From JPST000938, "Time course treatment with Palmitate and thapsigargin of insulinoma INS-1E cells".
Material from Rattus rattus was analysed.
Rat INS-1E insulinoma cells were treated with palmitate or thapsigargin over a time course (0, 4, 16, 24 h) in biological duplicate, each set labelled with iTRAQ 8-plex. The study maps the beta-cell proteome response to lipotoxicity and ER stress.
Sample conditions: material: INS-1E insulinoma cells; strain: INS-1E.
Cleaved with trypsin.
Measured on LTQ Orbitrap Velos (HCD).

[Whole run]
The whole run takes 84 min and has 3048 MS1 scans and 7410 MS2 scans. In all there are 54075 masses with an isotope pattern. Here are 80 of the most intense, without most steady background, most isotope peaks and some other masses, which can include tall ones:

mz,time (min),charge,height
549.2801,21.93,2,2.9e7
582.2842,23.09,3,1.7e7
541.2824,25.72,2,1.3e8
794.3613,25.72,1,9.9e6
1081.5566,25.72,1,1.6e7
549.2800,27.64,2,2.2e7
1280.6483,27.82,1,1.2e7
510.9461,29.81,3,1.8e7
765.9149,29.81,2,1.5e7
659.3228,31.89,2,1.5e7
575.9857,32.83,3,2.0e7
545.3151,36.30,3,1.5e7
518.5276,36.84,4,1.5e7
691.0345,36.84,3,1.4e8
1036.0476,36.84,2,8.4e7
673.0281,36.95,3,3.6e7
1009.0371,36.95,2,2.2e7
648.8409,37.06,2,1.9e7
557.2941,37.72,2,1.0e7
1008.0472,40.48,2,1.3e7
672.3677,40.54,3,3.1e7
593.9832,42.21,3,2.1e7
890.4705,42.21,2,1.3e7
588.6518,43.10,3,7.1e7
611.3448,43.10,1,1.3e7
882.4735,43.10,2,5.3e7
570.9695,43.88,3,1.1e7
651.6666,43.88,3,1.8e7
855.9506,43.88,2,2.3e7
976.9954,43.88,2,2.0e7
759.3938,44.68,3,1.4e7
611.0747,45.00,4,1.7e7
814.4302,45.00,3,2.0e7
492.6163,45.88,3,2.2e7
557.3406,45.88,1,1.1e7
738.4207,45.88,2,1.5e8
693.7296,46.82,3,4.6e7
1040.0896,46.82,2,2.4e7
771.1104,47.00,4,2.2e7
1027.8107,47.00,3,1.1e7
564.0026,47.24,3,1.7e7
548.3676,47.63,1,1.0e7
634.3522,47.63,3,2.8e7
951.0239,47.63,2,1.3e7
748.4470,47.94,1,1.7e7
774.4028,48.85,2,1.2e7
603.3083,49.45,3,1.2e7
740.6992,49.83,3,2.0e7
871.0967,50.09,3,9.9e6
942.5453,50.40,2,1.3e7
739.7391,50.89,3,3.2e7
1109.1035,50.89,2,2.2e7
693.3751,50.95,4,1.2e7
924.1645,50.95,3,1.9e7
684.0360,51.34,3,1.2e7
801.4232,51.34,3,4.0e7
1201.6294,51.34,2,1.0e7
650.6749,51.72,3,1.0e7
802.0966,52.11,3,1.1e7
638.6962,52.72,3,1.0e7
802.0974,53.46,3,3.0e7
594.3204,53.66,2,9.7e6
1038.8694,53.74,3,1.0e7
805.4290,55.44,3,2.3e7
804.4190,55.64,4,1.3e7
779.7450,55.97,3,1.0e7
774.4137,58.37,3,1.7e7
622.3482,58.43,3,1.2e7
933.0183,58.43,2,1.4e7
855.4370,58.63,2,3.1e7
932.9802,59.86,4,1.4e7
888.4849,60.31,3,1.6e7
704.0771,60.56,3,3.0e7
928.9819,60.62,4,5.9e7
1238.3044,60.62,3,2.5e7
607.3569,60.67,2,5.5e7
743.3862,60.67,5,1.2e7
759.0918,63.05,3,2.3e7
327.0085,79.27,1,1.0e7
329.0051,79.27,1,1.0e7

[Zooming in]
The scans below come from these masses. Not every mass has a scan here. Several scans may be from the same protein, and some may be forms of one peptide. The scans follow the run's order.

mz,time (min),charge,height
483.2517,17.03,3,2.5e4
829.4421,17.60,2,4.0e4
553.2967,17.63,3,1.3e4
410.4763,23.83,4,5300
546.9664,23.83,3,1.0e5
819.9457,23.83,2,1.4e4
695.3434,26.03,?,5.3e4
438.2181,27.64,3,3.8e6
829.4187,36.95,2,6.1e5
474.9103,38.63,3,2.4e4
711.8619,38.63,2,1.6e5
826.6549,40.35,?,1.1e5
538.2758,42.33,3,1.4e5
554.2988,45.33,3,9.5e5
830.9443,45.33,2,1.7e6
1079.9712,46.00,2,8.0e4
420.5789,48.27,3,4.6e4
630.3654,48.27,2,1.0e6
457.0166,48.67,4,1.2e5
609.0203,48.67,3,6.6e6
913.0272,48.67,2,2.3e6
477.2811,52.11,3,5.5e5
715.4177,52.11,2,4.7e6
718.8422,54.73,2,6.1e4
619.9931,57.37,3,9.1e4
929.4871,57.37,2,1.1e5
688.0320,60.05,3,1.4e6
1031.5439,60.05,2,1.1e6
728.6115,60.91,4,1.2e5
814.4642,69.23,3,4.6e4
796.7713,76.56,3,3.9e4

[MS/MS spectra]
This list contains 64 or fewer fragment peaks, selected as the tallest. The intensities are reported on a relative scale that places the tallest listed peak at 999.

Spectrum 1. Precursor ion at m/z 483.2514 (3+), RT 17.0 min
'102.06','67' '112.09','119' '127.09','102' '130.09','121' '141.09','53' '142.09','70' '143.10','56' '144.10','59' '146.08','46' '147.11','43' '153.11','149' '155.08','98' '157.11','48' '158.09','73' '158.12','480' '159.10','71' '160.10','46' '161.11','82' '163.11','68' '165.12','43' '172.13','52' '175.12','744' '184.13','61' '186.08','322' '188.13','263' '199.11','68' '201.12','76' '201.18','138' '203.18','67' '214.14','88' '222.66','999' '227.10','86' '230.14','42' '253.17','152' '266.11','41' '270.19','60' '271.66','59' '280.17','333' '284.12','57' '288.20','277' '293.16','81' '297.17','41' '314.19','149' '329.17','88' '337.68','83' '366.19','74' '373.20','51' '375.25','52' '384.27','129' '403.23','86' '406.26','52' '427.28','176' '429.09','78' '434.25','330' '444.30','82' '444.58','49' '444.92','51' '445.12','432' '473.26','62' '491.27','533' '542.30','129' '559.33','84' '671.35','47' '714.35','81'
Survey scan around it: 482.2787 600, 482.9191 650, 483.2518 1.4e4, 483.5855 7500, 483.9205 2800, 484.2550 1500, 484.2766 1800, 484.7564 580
Annotation: none
Best hit: no reliable match

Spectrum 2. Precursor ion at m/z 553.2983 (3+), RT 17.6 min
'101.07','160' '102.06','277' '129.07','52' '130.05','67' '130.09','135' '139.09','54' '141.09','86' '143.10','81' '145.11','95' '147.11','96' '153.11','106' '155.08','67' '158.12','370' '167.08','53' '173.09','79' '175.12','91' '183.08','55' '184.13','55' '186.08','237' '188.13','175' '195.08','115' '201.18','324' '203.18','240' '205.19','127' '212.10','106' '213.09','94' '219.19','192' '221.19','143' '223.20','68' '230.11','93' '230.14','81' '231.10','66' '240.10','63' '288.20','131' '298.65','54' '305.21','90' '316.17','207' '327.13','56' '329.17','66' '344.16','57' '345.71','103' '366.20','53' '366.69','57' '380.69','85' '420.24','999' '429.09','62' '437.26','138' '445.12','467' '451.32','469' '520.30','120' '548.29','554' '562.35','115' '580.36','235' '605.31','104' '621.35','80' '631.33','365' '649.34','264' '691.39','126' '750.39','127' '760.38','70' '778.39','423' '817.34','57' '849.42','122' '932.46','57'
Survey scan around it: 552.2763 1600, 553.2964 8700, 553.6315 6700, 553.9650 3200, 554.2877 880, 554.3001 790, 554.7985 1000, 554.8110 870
Annotation: 451.32 y(1) | 580.36 y(2) | 420.24 b(1) | 548.29 b(2) | 649.34 b(3) | 778.39 b(4) | 849.42 b(5) | 562.35 y(2)-H2O | 691.39 y(3)-NH3 | 345.71 y(3)-H2O++ | 631.33 b(3)-H2O | 760.38 b(4)-H2O | 932.46 b(6)-H2O | 520.30 a(2) | 621.35 a(3) | 750.39 a(4) | 155.08 internal AT-H2O | 173.09 internal AT | 212.10 internal QT-H2O | 213.09 internal TE-H2O | 230.11 internal QT | 231.10 internal TE | 101.07 imm Q | 102.06 imm E | 305.21 tag ion
Best hit: [iTRAQ8plex]-DQTEATQEK[iTRAQ8plex]
Confidence: confident
From: Oxysterol-binding protein (Osbpl8, A0A0G2JXN8, Rattus norvegicus)

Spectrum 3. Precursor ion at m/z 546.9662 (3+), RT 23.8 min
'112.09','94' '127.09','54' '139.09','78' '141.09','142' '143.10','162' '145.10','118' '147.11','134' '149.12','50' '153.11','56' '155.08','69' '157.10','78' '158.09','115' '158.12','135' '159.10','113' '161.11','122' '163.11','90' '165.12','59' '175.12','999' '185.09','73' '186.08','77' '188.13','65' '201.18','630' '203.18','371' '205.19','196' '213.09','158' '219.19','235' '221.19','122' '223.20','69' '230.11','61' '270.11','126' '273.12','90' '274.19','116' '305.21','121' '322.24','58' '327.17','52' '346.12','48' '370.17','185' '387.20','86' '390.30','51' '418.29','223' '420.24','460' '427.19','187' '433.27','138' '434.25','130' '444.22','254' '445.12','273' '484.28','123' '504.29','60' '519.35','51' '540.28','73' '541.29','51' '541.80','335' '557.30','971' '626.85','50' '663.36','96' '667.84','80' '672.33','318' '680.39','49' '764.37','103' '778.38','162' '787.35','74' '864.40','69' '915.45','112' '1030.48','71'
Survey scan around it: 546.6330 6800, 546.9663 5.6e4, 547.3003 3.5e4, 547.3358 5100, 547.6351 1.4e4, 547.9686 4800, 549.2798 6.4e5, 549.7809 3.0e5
Annotation: 175.12 y(1) | 387.20 y(3) | 444.22 y(4) | 557.30 y(5) | 672.33 y(6) | 787.35 y(7) | 420.24 b(1) | 484.28 b(3)++ | 541.80 b(4)++ | 626.85 b(6)++ | 158.09 y(1)-NH3 | 273.12 y(2)-NH3 | 370.17 y(3)-NH3 | 427.19 y(4)-NH3 | 540.28 y(5)-NH3 | 541.29 parent-NH3+++ | 127.09 internal GP-CO | 155.08 internal GP | 185.09 internal PD-CO | 213.09 internal PD | 270.11 internal GPD | 663.36 internal K[iTRAQ8plex]DD | 112.09 imm R-NH3 | 305.21 tag ion
Best hit: [iTRAQ8plex]-DK[iTRAQ8plex]DDLGPDR
Confidence: confident
From: GTPase activating protein and VPS9 domains 1 (Gapvd1, D4A022, Rattus norvegicus)

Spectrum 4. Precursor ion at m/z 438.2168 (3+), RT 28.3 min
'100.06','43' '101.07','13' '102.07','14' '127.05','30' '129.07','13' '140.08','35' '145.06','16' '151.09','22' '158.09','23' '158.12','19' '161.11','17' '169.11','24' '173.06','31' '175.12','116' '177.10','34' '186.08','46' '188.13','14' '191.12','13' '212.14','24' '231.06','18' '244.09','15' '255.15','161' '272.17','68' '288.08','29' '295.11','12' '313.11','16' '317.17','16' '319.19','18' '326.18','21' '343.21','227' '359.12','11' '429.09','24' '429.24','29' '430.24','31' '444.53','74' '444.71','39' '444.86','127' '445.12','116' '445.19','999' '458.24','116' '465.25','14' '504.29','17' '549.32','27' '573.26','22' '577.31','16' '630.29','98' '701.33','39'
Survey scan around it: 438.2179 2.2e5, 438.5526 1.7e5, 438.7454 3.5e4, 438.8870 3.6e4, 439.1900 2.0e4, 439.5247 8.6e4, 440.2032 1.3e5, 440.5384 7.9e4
Annotation: none
Best hit: not identified

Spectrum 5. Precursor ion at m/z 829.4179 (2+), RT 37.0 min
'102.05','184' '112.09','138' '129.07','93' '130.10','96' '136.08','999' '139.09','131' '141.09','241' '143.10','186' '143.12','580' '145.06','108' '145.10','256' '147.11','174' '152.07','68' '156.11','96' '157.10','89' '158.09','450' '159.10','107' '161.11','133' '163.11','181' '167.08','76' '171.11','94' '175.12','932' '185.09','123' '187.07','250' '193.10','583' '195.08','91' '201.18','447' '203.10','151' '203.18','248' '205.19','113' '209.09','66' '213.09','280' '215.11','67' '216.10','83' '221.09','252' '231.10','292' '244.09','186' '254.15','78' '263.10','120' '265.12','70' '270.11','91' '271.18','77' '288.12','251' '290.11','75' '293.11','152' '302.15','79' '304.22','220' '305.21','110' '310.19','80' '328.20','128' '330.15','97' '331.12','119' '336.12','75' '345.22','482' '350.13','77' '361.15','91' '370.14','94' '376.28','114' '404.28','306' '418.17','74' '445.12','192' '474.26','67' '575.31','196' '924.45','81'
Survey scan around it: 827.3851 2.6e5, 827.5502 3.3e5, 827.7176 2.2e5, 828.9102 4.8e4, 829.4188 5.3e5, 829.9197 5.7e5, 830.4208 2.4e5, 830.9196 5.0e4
Annotation: 175.12 y(1) | 345.22 y(3) | 474.26 y(4) | 575.31 y(5) | 924.45 y(8) | 404.28 b(1) | 158.09 y(1)-NH3 | 271.18 y(2)-NH3 | 328.20 y(3)-NH3 | 376.28 a(1) | 216.10 internal SGA | 244.09 internal GAD | 270.11 internal TEG-H2O | 288.12 internal TEG | 331.12 internal SGAD | 336.12 internal DGY | 350.13 internal GYE | 102.05 imm E | 112.09 imm R-NH3 | 136.08 imm Y
Best hit: [iTRAQ8plex]-VSGADGYETEGIR
Confidence: confident
From: DNA replication licensing factor MCM6 (Mcm6, B2RYL5, Rattus norvegicus)

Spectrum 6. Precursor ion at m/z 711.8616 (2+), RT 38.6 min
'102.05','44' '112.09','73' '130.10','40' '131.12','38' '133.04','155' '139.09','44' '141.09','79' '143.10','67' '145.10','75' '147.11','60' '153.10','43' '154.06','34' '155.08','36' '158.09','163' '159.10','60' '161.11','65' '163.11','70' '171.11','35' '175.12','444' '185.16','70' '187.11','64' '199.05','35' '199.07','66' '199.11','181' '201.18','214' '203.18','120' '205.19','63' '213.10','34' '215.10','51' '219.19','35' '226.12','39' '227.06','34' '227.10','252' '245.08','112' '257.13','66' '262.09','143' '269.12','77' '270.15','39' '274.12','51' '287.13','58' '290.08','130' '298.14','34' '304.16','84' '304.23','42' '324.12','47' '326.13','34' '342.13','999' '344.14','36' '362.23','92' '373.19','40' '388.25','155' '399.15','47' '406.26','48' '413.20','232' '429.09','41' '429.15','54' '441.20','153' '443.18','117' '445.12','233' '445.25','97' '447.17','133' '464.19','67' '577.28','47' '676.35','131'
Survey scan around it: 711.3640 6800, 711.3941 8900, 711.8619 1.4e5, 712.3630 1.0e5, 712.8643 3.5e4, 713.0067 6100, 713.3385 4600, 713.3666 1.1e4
Annotation: 175.12 y(1) | 304.16 y(2) | 464.19 y(3) | 577.28 y(4) | 676.35 y(5) | 406.26 b(1) | 158.09 y(1)-NH3 | 287.13 y(2)-NH3 | 447.17 y(3)-NH3 | 102.05 imm E | 112.09 imm R-NH3 | 133.04 imm C(cam)
Best hit: [iTRAQ8plex]-TPEDVIC[Carbamidomethyl]ER
Confidence: confident
From: Ankyrin repeat and LEM domain-containing protein 2 (Ankle2, Q7TP65, Rattus norvegicus)

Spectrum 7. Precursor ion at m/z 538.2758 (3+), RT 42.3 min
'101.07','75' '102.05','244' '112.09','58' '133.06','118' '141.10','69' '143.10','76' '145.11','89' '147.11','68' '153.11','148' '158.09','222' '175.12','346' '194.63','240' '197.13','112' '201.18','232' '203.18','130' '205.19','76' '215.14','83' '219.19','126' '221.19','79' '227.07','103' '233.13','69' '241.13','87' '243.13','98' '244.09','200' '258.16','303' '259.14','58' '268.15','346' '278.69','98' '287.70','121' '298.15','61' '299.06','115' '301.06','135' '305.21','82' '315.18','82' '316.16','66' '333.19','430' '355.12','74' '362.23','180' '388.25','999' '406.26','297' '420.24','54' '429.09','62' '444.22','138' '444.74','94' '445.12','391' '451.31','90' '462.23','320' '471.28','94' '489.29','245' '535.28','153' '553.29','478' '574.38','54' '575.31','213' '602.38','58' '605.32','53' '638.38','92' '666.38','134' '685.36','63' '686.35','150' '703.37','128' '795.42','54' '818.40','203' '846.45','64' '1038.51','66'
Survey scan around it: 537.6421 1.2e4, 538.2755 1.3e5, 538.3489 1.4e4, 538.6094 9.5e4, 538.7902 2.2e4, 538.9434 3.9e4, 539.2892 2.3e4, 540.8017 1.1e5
Annotation: 175.12 y(1) | 333.19 y(3) | 462.23 y(4) | 575.31 y(5) | 703.37 y(6) | 818.40 y(7) | 406.26 b(1) | 553.29 b(2) | 666.38 b(3) | 795.42 b(4) | 1038.51 b(6) | 158.09 y(1)-NH3 | 258.16 y(2)-H2O | 259.14 y(2)-NH3 | 315.18 y(3)-H2O | 316.16 y(3)-NH3 | 444.22 y(4)-H2O | 685.36 y(6)-H2O | 686.35 y(6)-NH3 | 489.29 b(2)-CH4SO | 535.28 b(2)-H2O | 602.38 b(3)-CH4SO | 846.45 b(5)-CH4SO | 638.38 a(3) | 101.07 imm Q | 102.05 imm E | 112.09 imm R-NH3 | 305.21 tag ion
Best hit: [iTRAQ8plex]-TM[Oxidation]LEDQLEGTR
Confidence: confident
From: Coiled coil domain containing 88A (Ccdc88a, A0ABK0LW68, Rattus norvegicus)

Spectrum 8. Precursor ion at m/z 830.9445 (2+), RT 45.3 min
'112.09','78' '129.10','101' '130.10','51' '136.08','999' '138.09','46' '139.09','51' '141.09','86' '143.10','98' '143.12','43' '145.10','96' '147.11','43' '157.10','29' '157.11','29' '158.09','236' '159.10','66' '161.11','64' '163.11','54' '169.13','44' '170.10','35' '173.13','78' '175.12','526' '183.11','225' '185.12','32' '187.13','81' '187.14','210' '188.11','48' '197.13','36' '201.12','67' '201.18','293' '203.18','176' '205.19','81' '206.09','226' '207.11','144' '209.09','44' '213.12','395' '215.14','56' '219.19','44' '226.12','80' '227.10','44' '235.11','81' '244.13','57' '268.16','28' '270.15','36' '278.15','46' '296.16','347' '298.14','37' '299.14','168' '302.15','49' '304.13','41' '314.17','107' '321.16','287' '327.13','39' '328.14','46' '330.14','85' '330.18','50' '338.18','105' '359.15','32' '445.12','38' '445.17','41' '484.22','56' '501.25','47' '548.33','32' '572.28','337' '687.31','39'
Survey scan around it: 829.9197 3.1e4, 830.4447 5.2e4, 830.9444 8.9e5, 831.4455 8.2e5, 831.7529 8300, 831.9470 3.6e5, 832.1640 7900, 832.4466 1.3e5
Annotation: 175.12 y(1) | 338.18 y(2) | 501.25 y(3) | 572.28 y(4) | 687.31 y(5) | 213.12 b(2) | 314.17 b(3) | 157.11 y(1)-H2O | 158.09 y(1)-NH3 | 321.16 y(2)-NH3 | 484.22 y(3)-NH3 | 296.16 b(3)-H2O | 173.13 internal VT-CO | 183.11 internal VT-H2O | 187.14 internal TL-CO | 197.13 internal TL-H2O | 201.12 internal VT | 207.11 internal AY-CO | 215.14 internal TL | 235.11 internal AY | 299.14 internal YY-CO | 327.13 internal YY | 548.33 internal DK[iTRAQ8plex] | 112.09 imm R-NH3 | 136.08 imm Y
Best hit: [Acetyl]-AVTLDK[iTRAQ8plex]DAYYR
Confidence: confident
From: FACT complex subunit (Supt16h, D4A4J0, Rattus norvegicus)

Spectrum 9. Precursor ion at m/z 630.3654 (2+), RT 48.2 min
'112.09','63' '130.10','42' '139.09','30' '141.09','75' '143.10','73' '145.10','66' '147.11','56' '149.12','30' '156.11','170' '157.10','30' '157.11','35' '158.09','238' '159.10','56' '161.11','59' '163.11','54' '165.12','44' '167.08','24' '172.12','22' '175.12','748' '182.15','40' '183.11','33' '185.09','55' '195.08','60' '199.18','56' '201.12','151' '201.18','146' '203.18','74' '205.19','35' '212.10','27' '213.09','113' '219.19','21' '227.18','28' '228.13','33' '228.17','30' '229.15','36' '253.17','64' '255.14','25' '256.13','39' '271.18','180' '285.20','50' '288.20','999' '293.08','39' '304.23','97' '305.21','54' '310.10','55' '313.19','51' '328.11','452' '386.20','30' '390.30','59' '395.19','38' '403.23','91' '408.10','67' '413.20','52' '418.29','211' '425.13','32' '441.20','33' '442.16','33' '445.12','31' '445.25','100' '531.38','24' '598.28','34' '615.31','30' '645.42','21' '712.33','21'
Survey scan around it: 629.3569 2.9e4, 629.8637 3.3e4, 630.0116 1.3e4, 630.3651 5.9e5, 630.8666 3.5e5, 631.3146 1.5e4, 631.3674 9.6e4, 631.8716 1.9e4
Annotation: 175.12 y(1) | 288.20 y(2) | 403.23 y(3) | 615.31 y(5) | 418.29 b(1) | 531.38 b(2) | 645.42 b(3) | 157.11 y(1)-H2O | 158.09 y(1)-NH3 | 271.18 y(2)-NH3 | 386.20 y(3)-NH3 | 598.28 y(5)-NH3 | 712.33 y(6)-NH3 | 413.20 y(7)-NH3++ | 390.30 a(1) | 185.09 internal PD-CO | 212.10 internal NP | 213.09 internal PD | 228.13 internal LN | 328.11 internal PDD | 441.20 internal PDDL | 442.16 internal NPDD | 112.09 imm R-NH3 | 305.21 tag ion
Best hit: [iTRAQ8plex]-LLNPDDLR
Confidence: confident
From: Ankyrin repeat and LEM domain-containing protein 2 (Ankle2, Q7TP65, Rattus norvegicus)

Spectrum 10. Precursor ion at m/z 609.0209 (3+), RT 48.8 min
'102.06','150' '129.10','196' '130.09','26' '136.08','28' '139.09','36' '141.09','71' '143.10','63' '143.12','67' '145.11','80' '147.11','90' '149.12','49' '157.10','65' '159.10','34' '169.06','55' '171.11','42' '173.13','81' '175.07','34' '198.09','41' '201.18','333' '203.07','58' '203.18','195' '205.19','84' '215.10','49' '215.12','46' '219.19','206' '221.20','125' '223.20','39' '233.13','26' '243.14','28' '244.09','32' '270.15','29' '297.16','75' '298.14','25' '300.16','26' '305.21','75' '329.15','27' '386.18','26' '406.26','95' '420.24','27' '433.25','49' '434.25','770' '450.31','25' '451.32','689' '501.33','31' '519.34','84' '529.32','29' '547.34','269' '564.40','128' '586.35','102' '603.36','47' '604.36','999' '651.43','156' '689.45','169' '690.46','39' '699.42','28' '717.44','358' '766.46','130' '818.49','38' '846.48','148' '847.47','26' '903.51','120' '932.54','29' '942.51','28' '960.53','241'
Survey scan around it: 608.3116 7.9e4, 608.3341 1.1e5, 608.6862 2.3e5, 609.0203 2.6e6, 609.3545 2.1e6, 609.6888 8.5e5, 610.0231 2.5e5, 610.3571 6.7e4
Annotation: 451.32 y(1) | 564.40 y(2) | 651.43 y(3) | 766.46 y(4) | 434.25 b(1) | 547.34 b(2) | 604.36 b(3) | 717.44 b(4) | 846.48 b(5) | 903.51 b(6) | 960.53 b(7) | 529.32 b(2)-H2O | 586.35 b(3)-H2O | 942.51 b(7)-H2O | 406.26 a(1) | 519.34 a(2) | 689.45 a(4) | 818.49 a(5) | 932.54 a(7) | 129.10 internal GV-CO | 143.12 internal LG-CO | 157.10 internal GV | 171.11 internal LG | 175.07 internal DS-CO | 203.07 internal DS | 215.10 internal VD | 243.14 internal LE | 244.09 internal EGG | 300.16 internal GLE | 102.06 imm E | 305.21 tag ion | 690.46 a(4) isotope
Best hit: [iTRAQ8plex]-ELGLEGGVDSLK[iTRAQ8plex]
Confidence: confident
From: DnaJ heat shock protein family (Hsp40) member C9 (Dnajc9, F7FIQ4, Rattus norvegicus)

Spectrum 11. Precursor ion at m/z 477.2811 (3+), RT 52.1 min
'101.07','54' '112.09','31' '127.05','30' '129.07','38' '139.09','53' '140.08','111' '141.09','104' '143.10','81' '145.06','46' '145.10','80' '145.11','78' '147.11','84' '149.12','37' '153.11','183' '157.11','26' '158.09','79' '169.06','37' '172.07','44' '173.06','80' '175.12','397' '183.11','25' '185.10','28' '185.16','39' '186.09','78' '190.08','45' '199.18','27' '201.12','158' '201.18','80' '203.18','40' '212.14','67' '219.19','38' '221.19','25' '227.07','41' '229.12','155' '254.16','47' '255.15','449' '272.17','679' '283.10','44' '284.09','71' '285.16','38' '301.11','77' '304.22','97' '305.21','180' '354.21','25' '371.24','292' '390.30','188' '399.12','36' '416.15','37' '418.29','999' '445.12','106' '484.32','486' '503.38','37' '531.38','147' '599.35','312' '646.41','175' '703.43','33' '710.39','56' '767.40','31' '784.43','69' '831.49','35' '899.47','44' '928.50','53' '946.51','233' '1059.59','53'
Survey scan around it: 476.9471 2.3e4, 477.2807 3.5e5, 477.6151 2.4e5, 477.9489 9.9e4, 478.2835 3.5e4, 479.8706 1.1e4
Annotation: 175.12 y(1) | 272.17 y(2) | 371.24 y(3) | 484.32 y(4) | 599.35 y(5) | 784.43 y(7) | 899.47 y(8) | 418.29 b(1) | 531.38 b(2) | 646.41 b(3) | 703.43 b(4) | 831.49 b(5) | 946.51 b(6) | 1059.59 b(7) | 157.11 y(1)-H2O | 158.09 y(1)-NH3 | 254.16 y(2)-H2O | 255.15 y(2)-NH3 | 354.21 y(3)-NH3 | 710.39 y(6)-NH3 | 767.40 y(7)-NH3 | 928.50 b(6)-H2O | 390.30 a(1) | 503.38 a(2) | 145.06 internal DG-CO | 173.06 internal DG | 186.09 internal GQ | 201.12 internal LD-CO | 229.12 internal LD | 301.11 internal DGQ | 416.15 internal DGQD | 101.07 imm Q | 112.09 imm R-NH3 | 305.21 tag ion
Best hit: [iTRAQ8plex]-LLDGQDLVPR
Confidence: confident
From: Protein FAM234A (Fam234a, Q5M7W6, Rattus norvegicus)

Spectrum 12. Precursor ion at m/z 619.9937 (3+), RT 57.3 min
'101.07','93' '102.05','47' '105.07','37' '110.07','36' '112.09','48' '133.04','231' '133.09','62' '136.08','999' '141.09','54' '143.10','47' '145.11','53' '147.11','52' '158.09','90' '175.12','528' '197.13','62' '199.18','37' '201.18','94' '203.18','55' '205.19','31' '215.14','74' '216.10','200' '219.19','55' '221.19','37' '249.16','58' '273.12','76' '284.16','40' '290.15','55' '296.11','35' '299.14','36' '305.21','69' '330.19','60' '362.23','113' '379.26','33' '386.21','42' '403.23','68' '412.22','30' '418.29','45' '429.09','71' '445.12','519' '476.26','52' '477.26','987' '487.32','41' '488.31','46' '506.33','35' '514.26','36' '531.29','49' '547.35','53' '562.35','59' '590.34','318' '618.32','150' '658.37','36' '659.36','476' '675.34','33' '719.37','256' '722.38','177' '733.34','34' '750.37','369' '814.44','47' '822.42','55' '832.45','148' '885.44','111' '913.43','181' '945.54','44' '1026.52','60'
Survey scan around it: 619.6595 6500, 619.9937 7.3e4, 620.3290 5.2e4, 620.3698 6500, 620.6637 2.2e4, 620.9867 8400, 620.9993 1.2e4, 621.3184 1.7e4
Annotation: 175.12 y(1) | 290.15 y(2) | 403.23 y(3) | 531.29 y(4) | 618.32 y(5) | 719.37 y(6) | 832.45 y(7) | 945.54 y(8) | 362.23 b(1) | 477.26 b(2) | 590.34 b(3) | 750.37 b(4) | 913.43 b(5) | 1026.52 b(6) | 158.09 y(1)-NH3 | 273.12 y(2)-NH3 | 386.21 y(3)-NH3 | 514.26 y(4)-NH3 | 814.44 y(7)-H2O | 562.35 a(3) | 722.38 a(4) | 885.44 a(5) | 197.13 internal LT-H2O | 215.14 internal LT | 216.10 internal SQ | 101.07 imm Q | 112.09 imm R-NH3 | 133.04 imm C(cam) | 136.08 imm Y | 305.21 tag ion
Best hit: [iTRAQ8plex]-GDLC[Carbamidomethyl]YLLTSQIDR
Confidence: confident
From: SMCR8-C9orf72 complex subunit (Smcr8, D3ZJR6, Rattus norvegicus)

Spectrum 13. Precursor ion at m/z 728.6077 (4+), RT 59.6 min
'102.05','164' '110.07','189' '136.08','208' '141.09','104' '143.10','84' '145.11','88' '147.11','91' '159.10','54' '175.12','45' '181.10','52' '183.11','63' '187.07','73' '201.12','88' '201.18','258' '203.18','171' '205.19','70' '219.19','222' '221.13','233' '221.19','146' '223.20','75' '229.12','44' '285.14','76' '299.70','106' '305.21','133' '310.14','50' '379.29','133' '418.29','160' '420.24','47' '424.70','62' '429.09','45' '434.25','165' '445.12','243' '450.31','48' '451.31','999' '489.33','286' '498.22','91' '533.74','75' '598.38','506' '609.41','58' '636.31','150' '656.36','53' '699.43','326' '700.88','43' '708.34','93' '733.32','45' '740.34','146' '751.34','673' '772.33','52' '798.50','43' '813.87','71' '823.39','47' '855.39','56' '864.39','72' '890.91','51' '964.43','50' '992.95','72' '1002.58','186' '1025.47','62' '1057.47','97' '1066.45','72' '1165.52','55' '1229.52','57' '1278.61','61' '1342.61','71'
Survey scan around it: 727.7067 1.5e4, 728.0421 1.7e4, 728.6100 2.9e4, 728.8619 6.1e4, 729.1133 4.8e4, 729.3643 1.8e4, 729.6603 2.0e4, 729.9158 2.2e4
Annotation: 451.31 y(1) | 598.38 y(2) | 299.70 y(2)++ | 699.43 y(3) | 798.50 y(4) | 434.25 b(1) | 636.31 b(3) | 751.34 b(4) | 1066.45 b(7) | 1229.52 b(8) | 1342.61 b(9) | 740.34 b(10)++ | 813.87 b(11)++ | 864.39 b(12)++ | 964.43 b(14)++ | 992.95 b(15)++ | 1057.47 b(16)++ | 733.32 b(4)-H2O | 1165.52 b(8)-CH4SO | 1278.61 b(9)-CH4SO | 855.39 b(12)-H2O++ | 890.91 b(13)-H2O++ | 183.11 internal VT-H2O | 187.07 internal EG | 201.12 internal VT | 229.12 internal EV | 285.14 internal HF | 102.05 imm E | 110.07 imm H | 136.08 imm Y | 305.21 tag ion
Best hit: [iTRAQ8plex]-ESDDPM[Oxidation]AYIHFTAEGEVTFK[iTRAQ8plex]
Confidence: confident
From: Endoplasmin (Hsp90b1, Q66HD0, Rattus norvegicus)

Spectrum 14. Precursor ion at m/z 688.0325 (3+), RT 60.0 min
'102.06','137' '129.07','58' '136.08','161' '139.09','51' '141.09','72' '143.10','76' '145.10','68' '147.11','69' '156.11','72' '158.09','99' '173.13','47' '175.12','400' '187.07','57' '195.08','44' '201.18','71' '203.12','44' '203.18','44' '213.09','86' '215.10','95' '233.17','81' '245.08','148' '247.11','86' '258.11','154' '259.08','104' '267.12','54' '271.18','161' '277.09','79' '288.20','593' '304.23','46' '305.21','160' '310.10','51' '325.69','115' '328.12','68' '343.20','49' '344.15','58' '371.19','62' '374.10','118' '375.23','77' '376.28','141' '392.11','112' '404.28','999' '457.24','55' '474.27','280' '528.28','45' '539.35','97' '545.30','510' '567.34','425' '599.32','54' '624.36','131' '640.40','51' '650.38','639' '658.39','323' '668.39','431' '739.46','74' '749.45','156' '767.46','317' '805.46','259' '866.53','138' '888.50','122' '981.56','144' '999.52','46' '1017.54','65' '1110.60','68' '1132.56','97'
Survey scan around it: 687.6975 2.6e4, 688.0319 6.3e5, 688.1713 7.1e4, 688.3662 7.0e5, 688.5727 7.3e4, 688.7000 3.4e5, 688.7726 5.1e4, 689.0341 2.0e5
Annotation: 175.12 y(1) | 288.20 y(2) | 474.27 y(4) | 545.30 y(5) | 658.39 y(6) | 805.46 y(7) | 404.28 b(1) | 567.34 b(2) | 668.39 b(3) | 767.46 b(4) | 866.53 b(5) | 981.56 b(6) | 1110.60 b(7) | 158.09 y(1)-NH3 | 271.18 y(2)-NH3 | 457.24 y(4)-NH3 | 528.28 y(5)-NH3 | 888.50 y(8)-CH4SO | 1017.54 y(9)-CH4SO | 1132.56 y(10)-CH4SO | 650.38 b(3)-H2O | 749.45 b(4)-H2O | 376.28 a(1) | 539.35 a(2) | 640.40 a(3) | 739.46 a(4) | 129.07 internal AG | 187.07 internal GE | 215.10 internal VD | 245.08 internal DE | 258.11 internal AGE | 259.08 internal EM[Oxidation]-H2O | 277.09 internal EM[Oxidation] | 344.15 internal VDE | 371.19 internal LAGE | 374.10 internal DEM[Oxidation]-H2O | 392.11 internal DEM[Oxidation] | 102.06 imm E | 136.08 imm Y | 305.21 tag ion
Best hit: [iTRAQ8plex]-VYTVVDEM[Oxidation]FLAGEIR
Confidence: confident
From: AP-2 complex subunit sigma (Ap2s1, P62744, Rattus norvegicus)

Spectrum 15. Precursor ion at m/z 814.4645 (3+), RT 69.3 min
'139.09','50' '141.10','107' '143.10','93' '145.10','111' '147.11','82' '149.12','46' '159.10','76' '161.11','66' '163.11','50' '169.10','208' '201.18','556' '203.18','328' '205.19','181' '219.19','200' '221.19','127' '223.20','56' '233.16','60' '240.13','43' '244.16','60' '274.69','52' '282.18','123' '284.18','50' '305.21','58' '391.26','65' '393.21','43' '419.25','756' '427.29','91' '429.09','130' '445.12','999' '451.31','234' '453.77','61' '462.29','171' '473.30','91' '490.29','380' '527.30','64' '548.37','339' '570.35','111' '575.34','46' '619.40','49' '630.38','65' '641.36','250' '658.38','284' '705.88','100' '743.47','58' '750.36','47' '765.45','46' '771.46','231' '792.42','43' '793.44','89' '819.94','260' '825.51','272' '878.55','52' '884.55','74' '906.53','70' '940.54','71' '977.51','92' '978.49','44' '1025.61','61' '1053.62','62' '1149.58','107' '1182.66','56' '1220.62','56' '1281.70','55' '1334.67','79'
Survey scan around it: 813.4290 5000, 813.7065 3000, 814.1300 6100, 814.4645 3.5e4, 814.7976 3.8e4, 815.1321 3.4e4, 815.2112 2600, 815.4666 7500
Annotation: none
Best hit: not identified

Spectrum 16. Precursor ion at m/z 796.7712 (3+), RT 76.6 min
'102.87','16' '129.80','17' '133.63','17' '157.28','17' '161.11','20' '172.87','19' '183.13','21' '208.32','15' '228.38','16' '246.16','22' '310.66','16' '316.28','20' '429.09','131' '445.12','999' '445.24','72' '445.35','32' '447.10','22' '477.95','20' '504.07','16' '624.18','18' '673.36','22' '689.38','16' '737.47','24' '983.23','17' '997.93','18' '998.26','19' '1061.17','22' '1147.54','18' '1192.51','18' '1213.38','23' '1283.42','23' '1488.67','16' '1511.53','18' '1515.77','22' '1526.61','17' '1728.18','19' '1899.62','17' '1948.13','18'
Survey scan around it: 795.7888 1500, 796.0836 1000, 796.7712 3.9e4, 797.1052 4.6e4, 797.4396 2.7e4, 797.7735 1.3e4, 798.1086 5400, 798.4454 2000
Annotation: none
Best hit: unassigned

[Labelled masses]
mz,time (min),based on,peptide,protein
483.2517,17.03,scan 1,unknown,-
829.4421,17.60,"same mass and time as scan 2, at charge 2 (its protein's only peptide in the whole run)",[iTRAQ8plex]-DQTEATQEK[iTRAQ8plex],Osbpl8 (rests on one peptide)
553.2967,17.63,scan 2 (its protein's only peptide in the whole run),[iTRAQ8plex]-DQTEATQEK[iTRAQ8plex],Osbpl8 (rests on one peptide)
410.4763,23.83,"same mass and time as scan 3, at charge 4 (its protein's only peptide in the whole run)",[iTRAQ8plex]-DK[iTRAQ8plex]DDLGPDR,Gapvd1 (rests on one peptide)
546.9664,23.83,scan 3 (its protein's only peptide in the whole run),[iTRAQ8plex]-DK[iTRAQ8plex]DDLGPDR,Gapvd1 (rests on one peptide)
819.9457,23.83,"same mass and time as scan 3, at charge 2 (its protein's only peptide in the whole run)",[iTRAQ8plex]-DK[iTRAQ8plex]DDLGPDR,Gapvd1 (rests on one peptide)
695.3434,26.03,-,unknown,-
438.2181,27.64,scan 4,unknown,-
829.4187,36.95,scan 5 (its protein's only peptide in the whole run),[iTRAQ8plex]-VSGADGYETEGIR,Mcm6 (rests on one peptide)
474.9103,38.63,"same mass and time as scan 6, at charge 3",[iTRAQ8plex]-TPEDVIC[Carbamidomethyl]ER,Ankle2
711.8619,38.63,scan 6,[iTRAQ8plex]-TPEDVIC[Carbamidomethyl]ER,Ankle2
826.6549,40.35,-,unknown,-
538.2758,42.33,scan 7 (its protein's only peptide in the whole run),[iTRAQ8plex]-TM[Oxidation]LEDQLEGTR,Ccdc88a (rests on one peptide)
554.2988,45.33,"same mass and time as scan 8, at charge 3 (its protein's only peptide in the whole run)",[Acetyl]-AVTLDK[iTRAQ8plex]DAYYR,Supt16h (rests on one peptide)
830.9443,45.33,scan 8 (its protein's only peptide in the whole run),[Acetyl]-AVTLDK[iTRAQ8plex]DAYYR,Supt16h (rests on one peptide)
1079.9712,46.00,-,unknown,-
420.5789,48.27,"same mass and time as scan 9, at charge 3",[iTRAQ8plex]-LLNPDDLR,Ankle2
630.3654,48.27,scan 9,[iTRAQ8plex]-LLNPDDLR,Ankle2
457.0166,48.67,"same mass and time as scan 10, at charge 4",[iTRAQ8plex]-ELGLEGGVDSLK[iTRAQ8plex],Dnajc9
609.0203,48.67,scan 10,[iTRAQ8plex]-ELGLEGGVDSLK[iTRAQ8plex],Dnajc9
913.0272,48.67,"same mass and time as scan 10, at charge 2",[iTRAQ8plex]-ELGLEGGVDSLK[iTRAQ8plex],Dnajc9
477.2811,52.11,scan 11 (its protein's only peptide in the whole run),[iTRAQ8plex]-LLDGQDLVPR,Fam234a (rests on one peptide)
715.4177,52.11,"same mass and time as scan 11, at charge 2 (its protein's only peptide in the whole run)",[iTRAQ8plex]-LLDGQDLVPR,Fam234a (rests on one peptide)
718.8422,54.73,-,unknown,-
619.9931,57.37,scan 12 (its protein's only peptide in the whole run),[iTRAQ8plex]-GDLC[Carbamidomethyl]YLLTSQIDR,Smcr8 (rests on one peptide)
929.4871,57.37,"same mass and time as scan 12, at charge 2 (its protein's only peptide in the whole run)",[iTRAQ8plex]-GDLC[Carbamidomethyl]YLLTSQIDR,Smcr8 (rests on one peptide)
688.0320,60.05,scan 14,[iTRAQ8plex]-VYTVVDEM[Oxidation]FLAGEIR,Ap2s1
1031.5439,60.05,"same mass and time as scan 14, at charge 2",[iTRAQ8plex]-VYTVVDEM[Oxidation]FLAGEIR,Ap2s1
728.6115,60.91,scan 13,[iTRAQ8plex]-ESDDPM[Oxidation]AYIHFTAEGEVTFK[iTRAQ8plex],Hsp90b1
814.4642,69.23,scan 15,unknown,-
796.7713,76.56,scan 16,unknown,-

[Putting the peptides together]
- Scans 6 and 9: 2 peptides of Ankyrin repeat and LEM domain-containing protein 2 (Ankle2, Q7TP65, Rattus norvegicus). These scans cover residues 77-84 and 457-465 of its 964 residues.